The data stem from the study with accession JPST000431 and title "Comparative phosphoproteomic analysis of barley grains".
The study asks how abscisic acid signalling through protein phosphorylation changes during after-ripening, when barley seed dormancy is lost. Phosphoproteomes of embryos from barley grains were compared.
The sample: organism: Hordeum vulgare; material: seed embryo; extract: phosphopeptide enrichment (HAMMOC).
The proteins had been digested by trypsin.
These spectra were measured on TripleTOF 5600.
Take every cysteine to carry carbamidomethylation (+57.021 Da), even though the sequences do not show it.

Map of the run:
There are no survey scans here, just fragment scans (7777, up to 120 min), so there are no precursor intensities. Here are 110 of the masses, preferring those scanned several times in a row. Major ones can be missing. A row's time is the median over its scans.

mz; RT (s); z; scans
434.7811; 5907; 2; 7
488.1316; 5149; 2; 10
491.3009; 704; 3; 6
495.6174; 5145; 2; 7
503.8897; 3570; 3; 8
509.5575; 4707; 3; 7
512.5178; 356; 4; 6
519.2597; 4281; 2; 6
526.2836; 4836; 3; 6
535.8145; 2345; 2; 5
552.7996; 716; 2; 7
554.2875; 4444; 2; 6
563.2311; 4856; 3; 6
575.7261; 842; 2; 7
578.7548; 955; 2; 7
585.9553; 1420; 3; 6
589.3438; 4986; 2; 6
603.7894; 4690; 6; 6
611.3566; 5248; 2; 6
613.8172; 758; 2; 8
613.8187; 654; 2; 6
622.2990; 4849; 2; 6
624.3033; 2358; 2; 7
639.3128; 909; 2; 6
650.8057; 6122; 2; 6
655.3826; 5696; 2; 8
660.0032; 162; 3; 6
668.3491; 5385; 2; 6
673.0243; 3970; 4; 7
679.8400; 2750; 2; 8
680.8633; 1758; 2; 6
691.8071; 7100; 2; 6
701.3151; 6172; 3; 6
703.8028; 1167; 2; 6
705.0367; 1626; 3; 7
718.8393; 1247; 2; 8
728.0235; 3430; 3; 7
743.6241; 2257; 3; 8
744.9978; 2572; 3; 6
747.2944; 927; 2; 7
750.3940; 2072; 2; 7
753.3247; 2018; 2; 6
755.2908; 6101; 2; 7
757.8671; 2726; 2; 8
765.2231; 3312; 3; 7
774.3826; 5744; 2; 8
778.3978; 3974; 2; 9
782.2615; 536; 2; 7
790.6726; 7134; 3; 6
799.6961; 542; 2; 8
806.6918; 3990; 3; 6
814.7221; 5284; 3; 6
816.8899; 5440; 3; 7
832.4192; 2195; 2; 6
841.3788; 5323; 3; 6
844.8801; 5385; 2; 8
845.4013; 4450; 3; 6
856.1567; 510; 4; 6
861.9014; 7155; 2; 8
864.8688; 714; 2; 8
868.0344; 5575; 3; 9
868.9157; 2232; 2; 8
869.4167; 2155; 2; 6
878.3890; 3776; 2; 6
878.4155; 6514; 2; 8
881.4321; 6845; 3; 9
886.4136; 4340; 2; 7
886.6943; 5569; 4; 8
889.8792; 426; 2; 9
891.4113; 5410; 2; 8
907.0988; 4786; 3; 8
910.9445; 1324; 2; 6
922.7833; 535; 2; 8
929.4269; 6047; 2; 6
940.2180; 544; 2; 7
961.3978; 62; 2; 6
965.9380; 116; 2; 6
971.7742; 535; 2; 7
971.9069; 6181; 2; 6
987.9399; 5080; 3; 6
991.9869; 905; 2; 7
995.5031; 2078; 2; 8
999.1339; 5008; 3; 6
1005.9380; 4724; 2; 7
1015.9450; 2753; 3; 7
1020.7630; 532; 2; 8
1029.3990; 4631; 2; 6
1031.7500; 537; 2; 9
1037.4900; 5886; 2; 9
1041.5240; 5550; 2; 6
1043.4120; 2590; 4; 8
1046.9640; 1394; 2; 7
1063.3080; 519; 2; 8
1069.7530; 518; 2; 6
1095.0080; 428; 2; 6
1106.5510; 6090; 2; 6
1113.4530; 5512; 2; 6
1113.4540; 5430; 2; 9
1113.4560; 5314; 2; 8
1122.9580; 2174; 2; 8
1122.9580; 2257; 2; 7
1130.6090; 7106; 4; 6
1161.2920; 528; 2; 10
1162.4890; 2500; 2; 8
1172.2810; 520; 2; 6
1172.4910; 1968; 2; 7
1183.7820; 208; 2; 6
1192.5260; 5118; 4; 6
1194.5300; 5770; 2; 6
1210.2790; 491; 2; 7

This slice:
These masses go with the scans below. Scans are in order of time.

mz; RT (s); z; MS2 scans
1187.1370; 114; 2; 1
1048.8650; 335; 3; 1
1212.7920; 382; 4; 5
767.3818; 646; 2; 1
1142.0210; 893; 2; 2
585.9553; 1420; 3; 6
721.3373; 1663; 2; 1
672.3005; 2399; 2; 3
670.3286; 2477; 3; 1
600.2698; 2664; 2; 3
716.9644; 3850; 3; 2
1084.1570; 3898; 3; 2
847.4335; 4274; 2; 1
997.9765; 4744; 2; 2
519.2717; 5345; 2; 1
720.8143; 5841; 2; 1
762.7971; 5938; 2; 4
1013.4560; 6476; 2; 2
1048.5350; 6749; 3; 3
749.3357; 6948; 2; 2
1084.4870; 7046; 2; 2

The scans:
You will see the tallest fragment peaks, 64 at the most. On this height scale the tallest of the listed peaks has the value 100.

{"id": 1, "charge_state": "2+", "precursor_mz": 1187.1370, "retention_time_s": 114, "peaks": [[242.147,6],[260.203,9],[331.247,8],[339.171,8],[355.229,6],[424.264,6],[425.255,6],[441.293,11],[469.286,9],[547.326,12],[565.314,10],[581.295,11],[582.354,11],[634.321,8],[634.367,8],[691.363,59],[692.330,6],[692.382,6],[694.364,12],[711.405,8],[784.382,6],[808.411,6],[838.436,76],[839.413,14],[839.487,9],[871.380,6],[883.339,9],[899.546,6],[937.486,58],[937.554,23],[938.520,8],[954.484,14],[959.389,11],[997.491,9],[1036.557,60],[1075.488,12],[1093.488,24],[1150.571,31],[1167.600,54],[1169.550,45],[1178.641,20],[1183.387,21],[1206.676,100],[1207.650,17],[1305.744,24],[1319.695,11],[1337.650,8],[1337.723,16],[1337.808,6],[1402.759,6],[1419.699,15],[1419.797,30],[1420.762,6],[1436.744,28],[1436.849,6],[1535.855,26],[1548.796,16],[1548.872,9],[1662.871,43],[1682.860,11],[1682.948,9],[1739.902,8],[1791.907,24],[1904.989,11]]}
Proposed peptide: GIALNLENENVGIVVFGSDTAIK
Assignment confidence: 99%
Close rivals: nothing close
Assignments: [(242.15, "b3"), (355.23, "b4"), (469.29, "b5"), (582.35, "b6"), (691.36, "y7"), (694.36, "b7-NH3"), (711.41, "b7"), (808.41, "b8-NH3"), (838.44, "y8"), (937.49, "y9"), (954.48, "b9"), (1036.56, "y10"), (1150.57, "b11-NH3"), (1167.60, "b11"), (1178.64, "parent-NH3²⁺"), (1206.68, "y12"), (1305.74, "y13"), (1319.70, "b13-H2O"), (1337.72, "b13"), (1402.76, "y14-NH3"), (1419.80, "y14"), (1535.86, "b15"), (1548.80, "y15"), (1662.87, "y16"), (1739.90, "b17"), (1791.91, "y17"), (1904.99, "y18")]

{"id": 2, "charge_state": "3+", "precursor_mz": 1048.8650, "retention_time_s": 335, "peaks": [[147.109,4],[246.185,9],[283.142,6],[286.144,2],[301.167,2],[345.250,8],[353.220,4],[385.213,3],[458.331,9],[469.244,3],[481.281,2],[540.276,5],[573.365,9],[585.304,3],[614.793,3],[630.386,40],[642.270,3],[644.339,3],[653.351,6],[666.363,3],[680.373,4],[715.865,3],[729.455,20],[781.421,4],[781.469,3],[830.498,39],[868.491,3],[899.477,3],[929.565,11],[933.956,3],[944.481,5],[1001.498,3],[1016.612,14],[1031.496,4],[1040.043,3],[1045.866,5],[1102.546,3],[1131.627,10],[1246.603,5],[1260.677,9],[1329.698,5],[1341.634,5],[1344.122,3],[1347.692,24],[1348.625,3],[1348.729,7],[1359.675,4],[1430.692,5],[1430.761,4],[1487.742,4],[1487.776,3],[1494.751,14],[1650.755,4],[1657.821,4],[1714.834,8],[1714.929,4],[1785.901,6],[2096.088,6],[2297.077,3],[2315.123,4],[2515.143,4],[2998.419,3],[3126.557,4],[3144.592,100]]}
Proposed peptide: N[Deamidated]GKPAAIQYGTGSIAGYFSEDSVTVGDLVVK
Assignment confidence: 95%
Close rivals: nothing close
Assignments: [(246.19, "y2"), (283.14, "b3-H2O"), (345.25, "y3"), (353.22, "int. PAAI"), (458.33, "y4"), (469.24, "b5"), (540.28, "b6"), (573.37, "y5"), (614.79, "b13-H2O²⁺"), (630.39, "y6"), (644.34, "int. PAAIQY"), (653.35, "b7"), (715.87, "b15²⁺"), (729.46, "y7"), (781.42, "b8"), (830.50, "y8"), (929.57, "y9"), (933.96, "b19-H2O²⁺"), (944.48, "b9"), (1001.50, "b10"), (1016.61, "y10"), (1102.55, "b11"), (1131.63, "y11"), (1246.60, "b13"), (1260.68, "y12"), (1329.70, "y13-H2O"), (1344.12, "b27²⁺"), (1347.69, "y13"), (1359.68, "b14"), (1487.74, "b16"), (1494.75, "y14"), (1657.82, "y15"), (1714.83, "y16"), (1785.90, "y17"), (2297.08, "b23-H2O"), (2315.12, "b23"), (2998.42, "b30")]

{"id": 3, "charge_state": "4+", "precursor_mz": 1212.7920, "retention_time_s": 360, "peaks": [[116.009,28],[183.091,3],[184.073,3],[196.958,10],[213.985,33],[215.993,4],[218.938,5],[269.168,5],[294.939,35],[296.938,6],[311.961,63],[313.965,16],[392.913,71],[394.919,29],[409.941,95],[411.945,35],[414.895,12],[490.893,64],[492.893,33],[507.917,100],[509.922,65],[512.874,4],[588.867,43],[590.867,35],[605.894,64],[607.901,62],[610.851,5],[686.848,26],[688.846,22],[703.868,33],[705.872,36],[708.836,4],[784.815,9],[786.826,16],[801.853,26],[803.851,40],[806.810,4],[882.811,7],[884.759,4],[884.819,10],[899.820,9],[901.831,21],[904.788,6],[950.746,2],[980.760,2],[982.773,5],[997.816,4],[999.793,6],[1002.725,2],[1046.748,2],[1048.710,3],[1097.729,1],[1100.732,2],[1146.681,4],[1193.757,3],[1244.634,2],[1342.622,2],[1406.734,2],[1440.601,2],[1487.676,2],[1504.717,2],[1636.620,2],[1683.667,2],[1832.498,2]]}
Proposed peptide: no confident match

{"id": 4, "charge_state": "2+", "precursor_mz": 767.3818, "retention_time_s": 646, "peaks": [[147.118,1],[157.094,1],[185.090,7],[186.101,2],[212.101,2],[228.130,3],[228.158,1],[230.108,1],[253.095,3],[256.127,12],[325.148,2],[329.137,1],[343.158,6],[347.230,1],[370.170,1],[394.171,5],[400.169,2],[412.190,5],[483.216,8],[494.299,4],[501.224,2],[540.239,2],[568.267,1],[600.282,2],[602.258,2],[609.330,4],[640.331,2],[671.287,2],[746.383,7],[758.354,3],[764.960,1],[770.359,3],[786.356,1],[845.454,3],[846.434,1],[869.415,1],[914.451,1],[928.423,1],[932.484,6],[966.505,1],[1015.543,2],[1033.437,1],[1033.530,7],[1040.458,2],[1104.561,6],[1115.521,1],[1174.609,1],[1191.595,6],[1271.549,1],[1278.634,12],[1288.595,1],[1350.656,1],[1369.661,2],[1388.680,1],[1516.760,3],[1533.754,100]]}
Proposed peptide: [Acetyl]-AAASSATSVHDFTVK
Assignment confidence: 99%
Close rivals: nothing close
Assignments: [(157.09, "a2"), (185.09, "b2"), (228.13, "a3"), (253.10, "int. HD"), (256.13, "b3"), (325.15, "b4-H2O"), (343.16, "b4"), (347.23, "y3"), (412.19, "b5-H2O"), (483.22, "b6-H2O"), (494.30, "y4"), (501.22, "b6"), (609.33, "y5"), (671.29, "b8-H2O"), (746.38, "y6"), (770.36, "b9-H2O"), (845.45, "y7"), (932.48, "y8"), (1033.53, "y9"), (1040.46, "b11"), (1104.56, "y10"), (1191.60, "y11"), (1278.63, "y12"), (1288.60, "b13"), (1369.66, "b14-H2O"), (1533.75, "parent")]

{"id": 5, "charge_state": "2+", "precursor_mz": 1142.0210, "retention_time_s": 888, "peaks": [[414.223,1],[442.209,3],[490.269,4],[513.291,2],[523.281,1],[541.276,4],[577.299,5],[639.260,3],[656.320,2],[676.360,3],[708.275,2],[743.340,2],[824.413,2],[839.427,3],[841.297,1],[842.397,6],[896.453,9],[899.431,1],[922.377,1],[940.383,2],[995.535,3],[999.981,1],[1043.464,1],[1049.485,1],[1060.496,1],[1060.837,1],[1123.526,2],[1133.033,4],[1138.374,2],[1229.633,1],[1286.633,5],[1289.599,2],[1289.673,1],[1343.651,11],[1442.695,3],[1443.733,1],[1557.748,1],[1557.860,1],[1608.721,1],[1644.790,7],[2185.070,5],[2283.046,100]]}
Proposed peptide: SVS[Phospho]WVSDVGGSFVGYVSGGQTK
Assignment confidence: 85%
Close rivals: S[Phospho]VSWVSDVGGSFVGYVSGGQTK (prob. 15%)
Localization is not certain.
Assignments for the leading candidate: [(442.21, "b4-H3PO4"), (490.27, "y5"), (541.28, "b5-H3PO4"), (577.30, "y6"), (639.26, "b5"), (676.36, "y7"), (708.28, "b6-H2O"), (743.34, "b7-H3PO4"), (839.43, "y8"), (841.30, "b7"), (842.40, "b8-H3PO4"), (896.45, "y9"), (899.43, "b9-H3PO4"), (922.38, "b8-H2O"), (940.38, "b8"), (995.54, "y10"), (999.98, "y20-H3PO4²⁺"), (1043.46, "b11-H3PO4"), (1133.03, "parent-H2O²⁺"), (1229.63, "y12"), (1286.63, "y13"), (1289.60, "b13-H3PO4"), (1343.65, "y14"), (1557.75, "y16"), (1644.79, "y17"), (2283.05, "parent")]

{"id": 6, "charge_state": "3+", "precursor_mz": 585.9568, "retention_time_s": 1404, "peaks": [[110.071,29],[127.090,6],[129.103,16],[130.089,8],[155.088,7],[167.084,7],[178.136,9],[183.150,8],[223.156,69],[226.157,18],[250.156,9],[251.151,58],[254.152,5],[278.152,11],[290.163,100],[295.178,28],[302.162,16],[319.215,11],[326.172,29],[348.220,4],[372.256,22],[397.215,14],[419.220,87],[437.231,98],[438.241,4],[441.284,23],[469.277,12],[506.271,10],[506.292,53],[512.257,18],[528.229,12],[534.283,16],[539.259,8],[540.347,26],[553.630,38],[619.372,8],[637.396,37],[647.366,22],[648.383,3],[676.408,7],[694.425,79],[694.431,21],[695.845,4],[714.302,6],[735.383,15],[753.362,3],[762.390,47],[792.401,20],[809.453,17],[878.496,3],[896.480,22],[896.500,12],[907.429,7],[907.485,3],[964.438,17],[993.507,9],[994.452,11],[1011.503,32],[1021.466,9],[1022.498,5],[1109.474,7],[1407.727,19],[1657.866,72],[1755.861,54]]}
Proposed peptide: HIWPLDSDGPVS[Phospho]PKK
Assignment confidence: 90%
Close rivals: nothing close
Assignments: [(110.07, "immonium H"), (129.10, "y1-H2O"), (223.16, "a2"), (226.16, "int. PK"), (251.15, "b2"), (254.15, "int. GPV"), (326.17, "int. PLD"), (372.26, "y3"), (419.22, "b3-H2O"), (437.23, "b3"), (441.28, "y4-H3PO4"), (528.23, "int. PLDSD"), (534.28, "b4"), (539.26, "y4"), (540.35, "y5-H3PO4"), (619.37, "a5"), (637.40, "y6-H3PO4"), (647.37, "b5"), (694.43, "y7-H3PO4"), (735.38, "y6"), (753.36, "y13²⁺"), (762.39, "b6"), (792.40, "y7"), (809.45, "y8-H3PO4"), (896.48, "y9-H3PO4"), (907.43, "y8"), (964.44, "b8"), (994.45, "y9"), (1011.50, "y10-H3PO4"), (1021.47, "b9"), (1109.47, "y10"), (1407.73, "y13-H3PO4")]

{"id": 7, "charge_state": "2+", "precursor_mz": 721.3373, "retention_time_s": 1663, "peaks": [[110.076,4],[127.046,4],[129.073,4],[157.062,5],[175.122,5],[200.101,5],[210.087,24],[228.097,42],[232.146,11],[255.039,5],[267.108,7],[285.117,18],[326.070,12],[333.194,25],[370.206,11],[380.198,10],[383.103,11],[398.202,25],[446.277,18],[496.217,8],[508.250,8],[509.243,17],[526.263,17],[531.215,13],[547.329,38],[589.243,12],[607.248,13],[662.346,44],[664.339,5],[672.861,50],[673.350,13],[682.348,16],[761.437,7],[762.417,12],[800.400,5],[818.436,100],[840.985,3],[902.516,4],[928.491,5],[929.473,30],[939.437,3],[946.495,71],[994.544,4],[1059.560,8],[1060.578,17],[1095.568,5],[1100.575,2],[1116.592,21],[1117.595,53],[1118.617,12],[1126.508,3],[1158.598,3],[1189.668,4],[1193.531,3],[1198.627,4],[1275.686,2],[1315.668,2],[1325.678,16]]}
Proposed peptide: SS[Phospho]AGLQGVDTLTGR
Assignment confidence: 60%
Close rivals: S[Phospho]SAGLQGVDTLTGR (prob. 40%)
Localization is not certain.
Assignments for the leading candidate: [(157.06, "b2-H3PO4"), (175.12, "y1"), (228.10, "b3-H3PO4"), (255.04, "b2"), (285.12, "b4-H3PO4"), (326.07, "b3"), (333.19, "y3"), (383.10, "b4"), (398.20, "b5-H3PO4"), (446.28, "y4"), (526.26, "b6-H3PO4"), (547.33, "y5"), (662.35, "y6"), (682.35, "b8-H3PO4"), (818.44, "y8"), (928.49, "y9-H2O"), (929.47, "y9-NH3"), (946.50, "y9"), (1059.56, "y10"), (1116.59, "y11"), (1193.53, "b12-NH3")]

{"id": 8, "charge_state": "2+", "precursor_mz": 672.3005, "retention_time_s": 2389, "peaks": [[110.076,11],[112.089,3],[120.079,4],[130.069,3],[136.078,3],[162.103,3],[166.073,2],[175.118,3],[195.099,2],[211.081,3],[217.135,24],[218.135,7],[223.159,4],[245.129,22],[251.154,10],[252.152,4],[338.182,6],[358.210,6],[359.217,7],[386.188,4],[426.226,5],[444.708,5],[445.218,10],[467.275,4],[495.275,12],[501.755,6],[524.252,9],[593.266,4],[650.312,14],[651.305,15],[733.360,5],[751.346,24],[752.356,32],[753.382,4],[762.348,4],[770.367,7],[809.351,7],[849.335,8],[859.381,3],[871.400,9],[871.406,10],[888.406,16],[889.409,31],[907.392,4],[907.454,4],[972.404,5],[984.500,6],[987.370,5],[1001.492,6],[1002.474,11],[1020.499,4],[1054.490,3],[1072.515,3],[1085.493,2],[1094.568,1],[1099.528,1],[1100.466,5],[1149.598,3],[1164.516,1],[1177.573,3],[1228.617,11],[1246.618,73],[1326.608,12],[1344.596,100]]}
Proposed peptide: PFLHTGS[Phospho]WYR
Assignment confidence: 90%
Close rivals: nothing close
Assignments: [(120.08, "immonium F"), (136.08, "immonium Y"), (175.12, "y1"), (217.14, "a2"), (245.13, "b2"), (338.18, "y2"), (358.21, "b3"), (444.71, "y7-H3PO4²⁺"), (467.28, "a4"), (495.28, "b4"), (524.25, "y3"), (650.31, "y5-H3PO4"), (751.35, "y6-H3PO4"), (849.34, "y6"), (888.41, "y7-H3PO4"), (1001.49, "y8-H3PO4")]

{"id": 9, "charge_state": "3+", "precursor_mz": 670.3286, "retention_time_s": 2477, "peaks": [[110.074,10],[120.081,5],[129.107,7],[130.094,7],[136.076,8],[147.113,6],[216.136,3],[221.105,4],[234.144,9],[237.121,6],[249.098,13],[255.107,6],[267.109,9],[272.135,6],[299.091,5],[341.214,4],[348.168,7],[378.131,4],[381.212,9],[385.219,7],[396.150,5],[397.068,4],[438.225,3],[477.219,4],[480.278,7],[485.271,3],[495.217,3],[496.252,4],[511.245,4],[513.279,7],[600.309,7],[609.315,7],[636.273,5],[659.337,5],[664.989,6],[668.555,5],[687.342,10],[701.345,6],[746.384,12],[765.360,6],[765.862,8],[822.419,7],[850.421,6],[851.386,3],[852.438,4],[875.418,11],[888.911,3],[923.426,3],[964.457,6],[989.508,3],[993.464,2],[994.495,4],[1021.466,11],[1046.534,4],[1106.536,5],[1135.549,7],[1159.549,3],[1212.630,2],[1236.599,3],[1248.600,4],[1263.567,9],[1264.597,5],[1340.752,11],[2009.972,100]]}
Proposed peptide: DRLQSSYNGLEHEVFSK
Assignment confidence: 99%
Close rivals: nothing close
Assignments: [(110.07, "immonium H"), (120.08, "immonium F"), (136.08, "immonium Y"), (147.11, "y1"), (216.14, "y2-H2O"), (234.14, "y2"), (255.11, "b2-NH3"), (272.14, "b2"), (381.21, "y3"), (385.22, "b3"), (396.15, "int. EHE"), (480.28, "y4"), (495.22, "int. EHEV"), (496.25, "b4-NH3"), (511.25, "b9²⁺"), (513.28, "b4"), (600.31, "b5"), (609.32, "y5"), (687.34, "b6"), (746.38, "y6"), (765.36, "b13²⁺"), (765.86, "b13²⁺ isotope"), (850.42, "b7"), (875.42, "y7"), (923.43, "b16-NH3²⁺"), (964.46, "b8"), (1021.47, "b9")]

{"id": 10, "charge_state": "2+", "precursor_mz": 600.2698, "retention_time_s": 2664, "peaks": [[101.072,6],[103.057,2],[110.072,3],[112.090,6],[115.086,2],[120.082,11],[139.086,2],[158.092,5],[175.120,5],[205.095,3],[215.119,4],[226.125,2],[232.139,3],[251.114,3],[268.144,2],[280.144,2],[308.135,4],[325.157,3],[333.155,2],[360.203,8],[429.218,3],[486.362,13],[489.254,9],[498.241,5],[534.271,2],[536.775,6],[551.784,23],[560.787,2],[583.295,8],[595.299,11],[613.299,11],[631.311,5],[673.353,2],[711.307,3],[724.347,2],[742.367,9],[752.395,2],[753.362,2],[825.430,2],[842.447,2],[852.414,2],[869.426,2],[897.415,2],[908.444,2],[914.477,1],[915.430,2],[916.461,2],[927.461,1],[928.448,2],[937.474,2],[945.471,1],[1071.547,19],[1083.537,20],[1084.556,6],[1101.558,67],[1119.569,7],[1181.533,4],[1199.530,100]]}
Proposed peptide: FGQRPSS[Phospho]GAGR
Assignment confidence: 85%
Close rivals: FGQRPS[Phospho]SGAGR (prob. 15%)
Localization is not certain.
Assignments for the leading candidate: [(120.08, "immonium F"), (158.09, "y1-NH3"), (175.12, "y1"), (205.10, "b2"), (232.14, "y2"), (333.16, "b3"), (360.20, "y4"), (429.22, "y5-H3PO4"), (489.25, "b4"), (613.30, "y7-H3PO4"), (673.35, "b6"), (742.37, "b7-H3PO4"), (927.46, "b10-H3PO4"), (1199.53, "parent")]

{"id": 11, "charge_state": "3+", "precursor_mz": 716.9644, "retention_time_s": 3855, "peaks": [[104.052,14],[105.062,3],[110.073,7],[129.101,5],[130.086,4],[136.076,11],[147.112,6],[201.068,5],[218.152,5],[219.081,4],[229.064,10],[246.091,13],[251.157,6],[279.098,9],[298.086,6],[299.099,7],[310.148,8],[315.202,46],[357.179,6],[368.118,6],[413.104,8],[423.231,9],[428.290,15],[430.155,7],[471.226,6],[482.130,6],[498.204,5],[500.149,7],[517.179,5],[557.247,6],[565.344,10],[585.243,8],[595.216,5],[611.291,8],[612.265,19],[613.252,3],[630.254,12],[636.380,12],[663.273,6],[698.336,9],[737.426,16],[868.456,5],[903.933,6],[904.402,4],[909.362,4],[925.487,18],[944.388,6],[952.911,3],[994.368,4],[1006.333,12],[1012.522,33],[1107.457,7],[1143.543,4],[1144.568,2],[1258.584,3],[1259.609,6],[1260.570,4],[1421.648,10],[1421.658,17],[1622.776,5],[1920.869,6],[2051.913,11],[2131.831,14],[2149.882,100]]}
Proposed peptide: MNSDS[Phospho]IYDMSGMTAHLPAK
Assignment confidence: 55%
Close rivals: MNS[Phospho]DSIYDMSGMTAHLPAK (prob. 40%)
Localization is not certain.
Assignments for the leading candidate: [(104.05, "immonium M"), (110.07, "immonium H"), (129.10, "y1-H2O"), (130.09, "y1-NH3"), (136.08, "immonium Y"), (147.11, "y1"), (201.07, "int. MS-H2O"), (218.15, "y2"), (219.08, "int. MS"), (229.06, "b2-NH3"), (246.09, "b2"), (279.10, "int. YD"), (310.15, "int. TAH"), (315.20, "y3"), (423.23, "int. TAHL"), (428.29, "y4"), (517.18, "b5-H3PO4"), (565.34, "y5"), (630.25, "b6-H3PO4"), (636.38, "y6"), (737.43, "y7"), (868.46, "y8"), (925.49, "y9"), (952.91, "b18-H3PO4²⁺"), (1006.33, "b8"), (1012.52, "y10"), (1143.54, "y11"), (1258.58, "y12"), (1421.66, "y13")]

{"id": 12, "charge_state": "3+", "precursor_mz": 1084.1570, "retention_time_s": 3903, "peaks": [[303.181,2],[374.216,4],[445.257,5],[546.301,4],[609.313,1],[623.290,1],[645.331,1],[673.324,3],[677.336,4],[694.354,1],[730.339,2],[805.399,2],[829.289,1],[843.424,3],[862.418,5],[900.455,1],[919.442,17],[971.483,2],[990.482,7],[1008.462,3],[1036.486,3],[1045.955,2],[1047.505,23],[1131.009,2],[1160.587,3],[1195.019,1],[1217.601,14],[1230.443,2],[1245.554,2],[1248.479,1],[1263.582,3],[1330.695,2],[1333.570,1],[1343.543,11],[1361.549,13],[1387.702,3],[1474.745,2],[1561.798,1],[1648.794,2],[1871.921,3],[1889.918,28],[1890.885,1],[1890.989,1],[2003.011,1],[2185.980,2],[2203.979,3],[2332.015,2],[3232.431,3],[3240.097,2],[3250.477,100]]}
Proposed peptide: ASS[Phospho]PPHGDAGGFSIPGSSSSGLGLGAGGQMTAAQR
Assignment confidence: 75%
Close rivals: AS[Phospho]SPPHGDAGGFSIPGSSSSGLGLGAGGQMTAAQR (prob. 20%)
Localization is not certain.
Assignments for the leading candidate: [(303.18, "y2"), (374.22, "y3"), (445.26, "y4"), (546.30, "y5"), (609.31, "y13²⁺"), (677.34, "y6"), (694.35, "y15²⁺"), (805.40, "y7"), (829.29, "b8"), (862.42, "y8"), (919.44, "y9"), (990.48, "y10"), (1045.96, "b23²⁺"), (1047.51, "y11"), (1131.01, "b25²⁺"), (1160.59, "y12"), (1195.02, "b27²⁺"), (1217.60, "y13"), (1230.44, "b13-H2O"), (1248.48, "b13"), (1263.58, "b14-H3PO4"), (1330.70, "y14"), (1343.54, "b14-H2O"), (1361.55, "b14"), (1387.70, "y15"), (1474.75, "y16"), (1561.80, "y17"), (1648.79, "y18"), (1871.92, "y21-H2O"), (1889.92, "y21"), (2003.01, "y22"), (2185.98, "b24-H2O"), (2203.98, "b24"), (2332.02, "b26"), (3250.48, "parent")]

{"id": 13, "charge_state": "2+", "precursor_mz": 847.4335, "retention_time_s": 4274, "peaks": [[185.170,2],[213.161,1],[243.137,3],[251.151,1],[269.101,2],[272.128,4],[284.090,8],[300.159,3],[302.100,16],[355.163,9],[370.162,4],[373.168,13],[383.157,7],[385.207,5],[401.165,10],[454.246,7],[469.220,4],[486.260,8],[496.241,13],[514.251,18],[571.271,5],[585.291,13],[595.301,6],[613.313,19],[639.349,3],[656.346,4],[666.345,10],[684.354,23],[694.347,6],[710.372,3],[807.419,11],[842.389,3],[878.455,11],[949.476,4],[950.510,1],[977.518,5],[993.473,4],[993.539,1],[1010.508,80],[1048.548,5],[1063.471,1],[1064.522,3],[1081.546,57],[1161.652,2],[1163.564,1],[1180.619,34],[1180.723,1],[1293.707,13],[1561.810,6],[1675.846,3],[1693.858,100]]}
Proposed peptide: EGDVIVAPAGSIMHLAN
Assignment confidence: 99%
Close rivals: nothing close
Assignments: [(213.16, "int. VI"), (251.15, "int. HL"), (284.09, "b3-H2O"), (300.16, "y3-NH3"), (302.10, "b3"), (383.16, "b4-H2O"), (385.21, "int. GDVI"), (401.17, "b4"), (454.25, "y4"), (469.22, "int. SIMH"), (486.26, "a5"), (496.24, "b5-H2O"), (514.25, "b5"), (585.29, "y5"), (595.30, "b6-H2O"), (613.31, "b6"), (666.35, "b7-H2O"), (684.35, "b7"), (993.47, "y10-NH3"), (1010.51, "y10"), (1064.52, "y11-NH3"), (1081.55, "y11"), (1180.62, "y12"), (1293.71, "y13"), (1561.81, "b16"), (1693.86, "parent")]

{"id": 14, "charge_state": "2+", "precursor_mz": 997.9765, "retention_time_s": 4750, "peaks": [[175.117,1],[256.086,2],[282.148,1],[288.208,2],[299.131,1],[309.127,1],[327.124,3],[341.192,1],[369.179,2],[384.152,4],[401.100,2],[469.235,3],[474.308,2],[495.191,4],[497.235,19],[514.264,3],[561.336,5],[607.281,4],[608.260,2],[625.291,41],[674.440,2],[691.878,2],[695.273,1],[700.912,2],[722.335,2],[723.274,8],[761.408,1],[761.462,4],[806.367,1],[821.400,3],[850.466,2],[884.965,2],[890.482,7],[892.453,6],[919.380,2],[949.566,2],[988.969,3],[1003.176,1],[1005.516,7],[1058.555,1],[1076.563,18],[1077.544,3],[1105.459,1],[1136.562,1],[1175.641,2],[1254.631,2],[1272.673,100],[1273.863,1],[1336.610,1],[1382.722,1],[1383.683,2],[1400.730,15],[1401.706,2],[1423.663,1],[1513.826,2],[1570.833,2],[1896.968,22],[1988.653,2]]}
Proposed peptide: AGS[Phospho]EGLQPVADESLSSVIR
Assignment confidence: 99%
Close rivals: nothing close
Assignments: [(175.12, "y1"), (288.21, "y2"), (327.12, "b4-H3PO4"), (384.15, "b5-H3PO4"), (474.31, "y4"), (497.24, "b6-H3PO4"), (561.34, "y5"), (625.29, "b7-H3PO4"), (691.88, "y13-H2O²⁺"), (695.27, "a7"), (722.34, "b8-H3PO4"), (723.27, "b7"), (761.46, "y7"), (821.40, "b9-H3PO4"), (884.97, "y17-H3PO4²⁺"), (890.48, "y8"), (892.45, "b10-H3PO4"), (919.38, "b9"), (988.97, "parent-H2O²⁺"), (1005.52, "y9"), (1058.56, "y10-H2O"), (1076.56, "y10"), (1105.46, "b11"), (1175.64, "y11"), (1272.67, "y12"), (1382.72, "y13-H2O"), (1400.73, "y13"), (1423.66, "b15-H3PO4"), (1513.83, "y14"), (1570.83, "y15")]

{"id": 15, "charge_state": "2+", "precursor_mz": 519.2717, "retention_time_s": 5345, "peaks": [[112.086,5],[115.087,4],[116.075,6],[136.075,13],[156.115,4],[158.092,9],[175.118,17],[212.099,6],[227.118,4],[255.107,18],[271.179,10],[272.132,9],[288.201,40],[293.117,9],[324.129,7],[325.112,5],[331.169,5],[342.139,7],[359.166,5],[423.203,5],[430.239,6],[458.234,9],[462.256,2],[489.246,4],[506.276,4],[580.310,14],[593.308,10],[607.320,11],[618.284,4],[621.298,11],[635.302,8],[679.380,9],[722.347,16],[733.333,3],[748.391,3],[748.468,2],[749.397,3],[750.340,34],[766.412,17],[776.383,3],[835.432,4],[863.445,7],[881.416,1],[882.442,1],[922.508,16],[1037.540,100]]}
Proposed peptide: DRSVYELR
Assignment confidence: 99%
Close rivals: nothing close
Assignments: [(112.09, "immonium R-NH3"), (136.08, "immonium Y"), (158.09, "y1-NH3"), (175.12, "y1"), (255.11, "b2-NH3"), (271.18, "y2-NH3"), (272.13, "b2"), (288.20, "y2"), (331.17, "a3"), (342.14, "b3-NH3"), (359.17, "b3"), (430.24, "a4"), (458.23, "b4"), (580.31, "y4"), (621.30, "b5"), (679.38, "y5"), (722.35, "a6"), (748.39, "y6-H2O"), (750.34, "b6"), (766.41, "y6"), (922.51, "y7"), (1037.54, "parent")]

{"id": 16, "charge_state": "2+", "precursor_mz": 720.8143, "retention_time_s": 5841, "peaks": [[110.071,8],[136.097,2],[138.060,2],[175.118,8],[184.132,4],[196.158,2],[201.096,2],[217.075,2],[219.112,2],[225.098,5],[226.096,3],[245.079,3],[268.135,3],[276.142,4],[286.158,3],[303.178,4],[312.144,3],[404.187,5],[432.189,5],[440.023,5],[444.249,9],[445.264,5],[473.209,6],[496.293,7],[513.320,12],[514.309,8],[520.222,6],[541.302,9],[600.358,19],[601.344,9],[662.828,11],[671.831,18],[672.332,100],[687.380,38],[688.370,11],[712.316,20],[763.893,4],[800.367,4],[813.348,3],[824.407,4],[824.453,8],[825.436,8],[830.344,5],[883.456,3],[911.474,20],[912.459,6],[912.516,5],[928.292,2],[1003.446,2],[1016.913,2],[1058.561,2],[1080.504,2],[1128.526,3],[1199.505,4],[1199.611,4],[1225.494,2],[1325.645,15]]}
Proposed peptide: GSAS[Phospho]FSHSSPLQR
Assignment confidence: 65%
Close rivals: GS[Phospho]ASFSHSSPLQR (prob. 30%)
Localization is not certain.
Assignments for the leading candidate: [(110.07, "immonium H"), (175.12, "y1"), (286.16, "y2-NH3"), (303.18, "y2"), (432.19, "b5-H3PO4"), (496.29, "y4-NH3"), (513.32, "y4"), (600.36, "y5"), (671.83, "parent-H3PO4²⁺"), (687.38, "y6"), (712.32, "parent-NH3²⁺"), (824.45, "y7"), (830.34, "b9-H3PO4"), (911.47, "y8"), (1058.56, "y9")]

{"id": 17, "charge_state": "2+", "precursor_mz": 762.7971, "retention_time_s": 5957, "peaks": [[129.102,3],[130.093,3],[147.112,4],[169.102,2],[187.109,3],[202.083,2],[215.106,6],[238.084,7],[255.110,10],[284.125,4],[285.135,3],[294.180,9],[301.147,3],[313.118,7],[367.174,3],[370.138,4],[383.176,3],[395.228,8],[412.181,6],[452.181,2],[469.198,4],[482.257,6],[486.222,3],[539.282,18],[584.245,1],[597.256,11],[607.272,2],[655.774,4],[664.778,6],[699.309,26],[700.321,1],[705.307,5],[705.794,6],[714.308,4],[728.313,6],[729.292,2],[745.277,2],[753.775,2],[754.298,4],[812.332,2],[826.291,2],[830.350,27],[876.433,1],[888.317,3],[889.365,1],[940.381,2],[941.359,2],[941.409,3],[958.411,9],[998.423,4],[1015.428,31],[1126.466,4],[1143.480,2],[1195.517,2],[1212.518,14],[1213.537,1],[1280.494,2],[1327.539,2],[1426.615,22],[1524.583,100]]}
Proposed peptide: VDS[Phospho]QGQMCGSTFK
Assignment confidence: 99%
Close rivals: nothing close
Assignments: [(129.10, "y1-H2O"), (147.11, "y1"), (187.11, "a2"), (215.11, "b2"), (284.13, "b3-H3PO4"), (294.18, "y2"), (395.23, "y3"), (412.18, "b4-H3PO4"), (469.20, "b5-H3PO4"), (482.26, "y4"), (539.28, "y5"), (597.26, "b6-H3PO4"), (699.31, "y6"), (812.33, "y7-H2O"), (830.35, "y7"), (888.32, "b8-H3PO4"), (958.41, "y8"), (1015.43, "y9"), (1126.47, "y10-NH3"), (1143.48, "y10"), (1212.52, "y11-H3PO4"), (1280.49, "b12-H3PO4"), (1327.54, "y12-H3PO4"), (1524.58, "parent")]

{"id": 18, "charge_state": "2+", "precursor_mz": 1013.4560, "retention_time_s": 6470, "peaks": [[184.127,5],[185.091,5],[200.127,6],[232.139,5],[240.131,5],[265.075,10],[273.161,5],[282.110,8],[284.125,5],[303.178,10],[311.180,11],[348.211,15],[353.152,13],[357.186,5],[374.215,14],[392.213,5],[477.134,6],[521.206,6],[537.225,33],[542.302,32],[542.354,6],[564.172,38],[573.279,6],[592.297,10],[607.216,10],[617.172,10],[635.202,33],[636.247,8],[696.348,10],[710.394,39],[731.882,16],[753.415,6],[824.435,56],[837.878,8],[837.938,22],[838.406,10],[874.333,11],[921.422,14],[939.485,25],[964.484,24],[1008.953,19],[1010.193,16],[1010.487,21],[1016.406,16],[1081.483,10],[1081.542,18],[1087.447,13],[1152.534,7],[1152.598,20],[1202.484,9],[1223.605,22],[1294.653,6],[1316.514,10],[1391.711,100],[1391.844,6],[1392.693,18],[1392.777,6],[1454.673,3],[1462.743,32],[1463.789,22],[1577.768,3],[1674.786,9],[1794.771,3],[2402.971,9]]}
Proposed peptide: SPS[Phospho]PDAPAAAAADNPAPAAAGR
Assignment confidence: 90%
Close rivals: S[Phospho]PSPDAPAAAAADNPAPAAAGR (prob. 5%)
Localization is not certain.
Assignments for the leading candidate: [(185.09, "b2"), (232.14, "y2"), (284.13, "int. PDA"), (303.18, "y3"), (357.19, "y4-NH3"), (374.22, "y4"), (477.13, "int. PS[Phospho]PD"), (537.23, "b6-H3PO4"), (542.30, "y6"), (564.17, "b5"), (607.22, "a6"), (635.20, "b6"), (696.35, "y16²⁺"), (710.39, "y8"), (731.88, "y17²⁺"), (824.44, "y9"), (874.33, "b9"), (921.42, "y20²⁺"), (964.48, "parent-H3PO4²⁺"), (1010.49, "y11"), (1016.41, "b11"), (1081.54, "y12"), (1087.45, "b12"), (1202.48, "b13"), (1223.61, "y14"), (1294.65, "y15"), (1316.51, "b14"), (1391.71, "y16"), (1462.74, "y17"), (1577.77, "y18"), (1794.77, "b20")]

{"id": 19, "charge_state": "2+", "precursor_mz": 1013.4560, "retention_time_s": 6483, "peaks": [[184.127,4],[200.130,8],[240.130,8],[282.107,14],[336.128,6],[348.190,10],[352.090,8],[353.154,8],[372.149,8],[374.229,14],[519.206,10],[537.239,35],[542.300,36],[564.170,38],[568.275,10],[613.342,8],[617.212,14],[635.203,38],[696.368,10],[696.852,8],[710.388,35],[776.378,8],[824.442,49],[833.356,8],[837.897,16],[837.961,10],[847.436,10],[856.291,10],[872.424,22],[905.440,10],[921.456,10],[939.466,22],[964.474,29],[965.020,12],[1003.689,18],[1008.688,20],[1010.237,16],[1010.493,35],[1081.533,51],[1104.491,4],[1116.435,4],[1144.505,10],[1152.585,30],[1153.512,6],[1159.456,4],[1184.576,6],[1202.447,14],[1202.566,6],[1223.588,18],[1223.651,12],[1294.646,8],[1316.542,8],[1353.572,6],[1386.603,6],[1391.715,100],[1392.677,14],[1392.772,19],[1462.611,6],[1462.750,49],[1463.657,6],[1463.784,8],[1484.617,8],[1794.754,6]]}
Same precursor as scan 18 and at about the same time. The peaks in common include that scan's y6, y8, y9, y11, y12, y15, y16 and y17.
Proposed peptide: SPS[Phospho]PDAPAAAAADNPAPAAAGR
Assignment confidence: 90%
Close rivals: S[Phospho]PSPDAPAAAAADNPAPAAAGR (prob. 10%)
Localization is not certain.
Assignments for the leading candidate: [(352.09, "b3"), (372.15, "int. AADN"), (537.24, "b6-H3PO4"), (542.30, "y6"), (564.17, "b5"), (568.28, "y13-NH3²⁺"), (613.34, "y7"), (635.20, "b6"), (696.37, "y16²⁺"), (710.39, "y8"), (824.44, "y9"), (837.90, "y19²⁺"), (872.42, "y20-H3PO4²⁺"), (921.46, "y10-H2O"), (939.47, "y10"), (964.47, "parent-H3PO4²⁺"), (1010.49, "y11"), (1081.53, "y12"), (1104.49, "b13-H3PO4"), (1152.59, "y13"), (1294.65, "y15"), (1386.60, "b16-H3PO4"), (1391.72, "y16"), (1462.75, "y17"), (1484.62, "b16"), (1794.75, "b20")]

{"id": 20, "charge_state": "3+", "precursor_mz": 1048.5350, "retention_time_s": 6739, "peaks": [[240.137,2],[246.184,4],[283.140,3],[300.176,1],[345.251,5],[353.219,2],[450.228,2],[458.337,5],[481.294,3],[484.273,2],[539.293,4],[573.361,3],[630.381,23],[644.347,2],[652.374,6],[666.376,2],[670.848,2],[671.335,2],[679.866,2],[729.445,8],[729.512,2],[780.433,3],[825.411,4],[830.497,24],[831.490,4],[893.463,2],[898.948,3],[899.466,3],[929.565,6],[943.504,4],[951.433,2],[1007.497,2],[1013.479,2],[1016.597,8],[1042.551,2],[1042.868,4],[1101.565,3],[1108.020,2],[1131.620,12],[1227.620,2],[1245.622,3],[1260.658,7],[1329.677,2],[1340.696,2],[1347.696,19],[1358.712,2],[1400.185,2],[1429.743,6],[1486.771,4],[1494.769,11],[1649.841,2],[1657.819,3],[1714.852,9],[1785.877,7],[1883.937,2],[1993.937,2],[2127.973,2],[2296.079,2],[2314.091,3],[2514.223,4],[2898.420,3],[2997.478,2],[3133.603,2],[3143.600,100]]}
Against scan 2, this peptide measures about 0.99 Da lighter. Shared peaks include scan 2's y10, y11, y12, y13, y14, y15, y16 and y17. Shifted by that mass: that scan's b6 to 539.29, b7 to 652.37, b8 to 780.43, b9 to 943.50, b11 to 1101.57.
Proposed peptide: NGKPAAIQYGTGSIAGYFSEDSVTVGDLVVK
Assignment confidence: 99%
Close rivals: nothing close
Assignments: [(246.18, "y2"), (283.14, "b3-NH3"), (345.25, "y3"), (353.22, "int. PAAI"), (458.34, "y4"), (539.29, "b6"), (573.36, "y5"), (630.38, "y6"), (652.37, "b7"), (670.85, "b14-H2O²⁺"), (671.34, "b14-NH3²⁺"), (679.87, "b14²⁺"), (729.45, "y7"), (780.43, "b8"), (825.41, "b17²⁺"), (830.50, "y8"), (893.46, "y17²⁺"), (898.95, "b18²⁺"), (929.57, "y9"), (943.50, "b9"), (1016.60, "y10"), (1042.55, "parent-H2O³⁺"), (1042.87, "parent-NH3³⁺"), (1101.57, "b11"), (1108.02, "b22²⁺"), (1131.62, "y11"), (1227.62, "b13-H2O"), (1245.62, "b13"), (1260.66, "y12"), (1329.68, "y13-H2O"), (1340.70, "b14-H2O"), (1347.70, "y13"), (1358.71, "b14"), (1400.19, "b28²⁺"), (1429.74, "b15"), (1486.77, "b16"), (1494.77, "y14"), (1649.84, "b17"), (1657.82, "y15"), (1714.85, "y16"), (1785.88, "y17"), (1883.94, "b19"), (2127.97, "b21"), (2296.08, "b23-H2O"), (2314.09, "b23"), (2514.22, "b25"), (2898.42, "b29"), (2997.48, "b30"), (3143.60, "parent")]

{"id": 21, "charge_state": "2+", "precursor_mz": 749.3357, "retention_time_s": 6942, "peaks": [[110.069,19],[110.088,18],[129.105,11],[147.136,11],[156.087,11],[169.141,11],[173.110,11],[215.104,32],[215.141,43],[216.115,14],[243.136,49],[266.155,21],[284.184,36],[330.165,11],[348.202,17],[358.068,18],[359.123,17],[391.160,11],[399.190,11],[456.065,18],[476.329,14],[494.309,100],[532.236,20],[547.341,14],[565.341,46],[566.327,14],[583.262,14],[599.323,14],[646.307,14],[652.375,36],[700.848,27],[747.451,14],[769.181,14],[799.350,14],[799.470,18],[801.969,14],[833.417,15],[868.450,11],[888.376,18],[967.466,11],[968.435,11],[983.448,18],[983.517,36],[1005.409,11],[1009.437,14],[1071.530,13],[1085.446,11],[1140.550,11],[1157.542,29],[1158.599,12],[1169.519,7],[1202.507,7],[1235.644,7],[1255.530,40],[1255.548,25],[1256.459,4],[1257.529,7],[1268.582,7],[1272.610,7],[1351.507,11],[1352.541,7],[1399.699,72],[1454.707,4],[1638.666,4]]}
Proposed peptide: LESSDS[Phospho]FSAPLHK
Assignment confidence: 65%
Close rivals: LESS[Phospho]DSFSAPLHK (prob. 30%)
Localization is not certain.
Assignments for the leading candidate: [(110.07, "immonium H"), (215.14, "a2"), (243.14, "b2"), (330.17, "b3"), (348.20, "int. PLH"), (399.19, "b4-H2O"), (494.31, "y4"), (532.24, "y9-H2O²⁺"), (565.34, "y5"), (652.38, "y6"), (868.45, "y8-H3PO4"), (1157.54, "y11-H3PO4"), (1255.53, "y11")]

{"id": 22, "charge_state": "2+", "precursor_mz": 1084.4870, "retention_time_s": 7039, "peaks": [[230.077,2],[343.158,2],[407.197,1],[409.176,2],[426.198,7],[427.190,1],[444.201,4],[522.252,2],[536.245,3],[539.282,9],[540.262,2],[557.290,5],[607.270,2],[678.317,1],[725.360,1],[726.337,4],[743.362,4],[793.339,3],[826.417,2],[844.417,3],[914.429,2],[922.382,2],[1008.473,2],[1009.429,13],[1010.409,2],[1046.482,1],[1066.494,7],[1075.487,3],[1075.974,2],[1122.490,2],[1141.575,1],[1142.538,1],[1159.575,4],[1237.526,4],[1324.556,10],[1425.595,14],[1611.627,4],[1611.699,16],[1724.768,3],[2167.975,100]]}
Proposed peptide: DNLTLWTSDISEDAAEEMK
Assignment confidence: 99%
Close rivals: nothing close
Assignments: [(230.08, "b2"), (343.16, "b3"), (407.20, "y3"), (426.20, "b4-H2O"), (427.19, "b4-NH3"), (444.20, "b4"), (536.25, "y4"), (539.28, "b5-H2O"), (540.26, "b5-NH3"), (557.29, "b5"), (607.27, "y5"), (678.32, "y6"), (725.36, "b6-H2O"), (726.34, "b6-NH3"), (743.36, "b6"), (793.34, "y7"), (826.42, "b7-H2O"), (844.42, "b7"), (914.43, "b8-NH3"), (922.38, "y8"), (1009.43, "y9"), (1046.48, "b9"), (1075.49, "parent-H2O²⁺"), (1075.97, "parent-NH3²⁺"), (1122.49, "y10"), (1142.54, "b10-NH3"), (1159.58, "b10"), (1237.53, "y11"), (1324.56, "y12"), (1425.60, "y13"), (1611.70, "y14"), (1724.77, "y15"), (2167.98, "parent")]

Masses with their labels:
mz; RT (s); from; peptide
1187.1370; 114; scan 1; GIALNLENENVGIVVFGSDTAIK
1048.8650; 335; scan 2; N[Deamidated]GKPAAIQYGTGSIAGYFSEDSVTVGDLVVK
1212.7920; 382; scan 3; unknown
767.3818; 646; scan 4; [Acetyl]-AAASSATSVHDFTVK
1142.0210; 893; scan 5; SVS[Phospho]WVSDVGGSFVGYVSGGQTK (site uncertain)
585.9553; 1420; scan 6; HIWPLDSDGPVS[Phospho]PKK
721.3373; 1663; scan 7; SS[Phospho]AGLQGVDTLTGR (site uncertain)
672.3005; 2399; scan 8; PFLHTGS[Phospho]WYR
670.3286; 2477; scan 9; DRLQSSYNGLEHEVFSK
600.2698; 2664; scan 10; FGQRPSS[Phospho]GAGR (site uncertain)
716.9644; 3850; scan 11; MNSDS[Phospho]IYDMSGMTAHLPAK (site uncertain)
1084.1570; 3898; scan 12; ASS[Phospho]PPHGDAGGFSIPGSSSSGLGLGAGGQMTAAQR (site uncertain)
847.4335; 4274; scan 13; EGDVIVAPAGSIMHLAN
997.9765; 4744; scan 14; AGS[Phospho]EGLQPVADESLSSVIR
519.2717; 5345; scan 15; DRSVYELR
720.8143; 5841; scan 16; GSAS[Phospho]FSHSSPLQR (site uncertain)
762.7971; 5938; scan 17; VDS[Phospho]QGQMCGSTFK
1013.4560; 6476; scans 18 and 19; SPS[Phospho]PDAPAAAAADNPAPAAAGR (site uncertain)
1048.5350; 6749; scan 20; NGKPAAIQYGTGSIAGYFSEDSVTVGDLVVK
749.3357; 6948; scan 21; LESSDS[Phospho]FSAPLHK (site uncertain)
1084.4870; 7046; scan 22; DNLTLWTSDISEDAAEEMK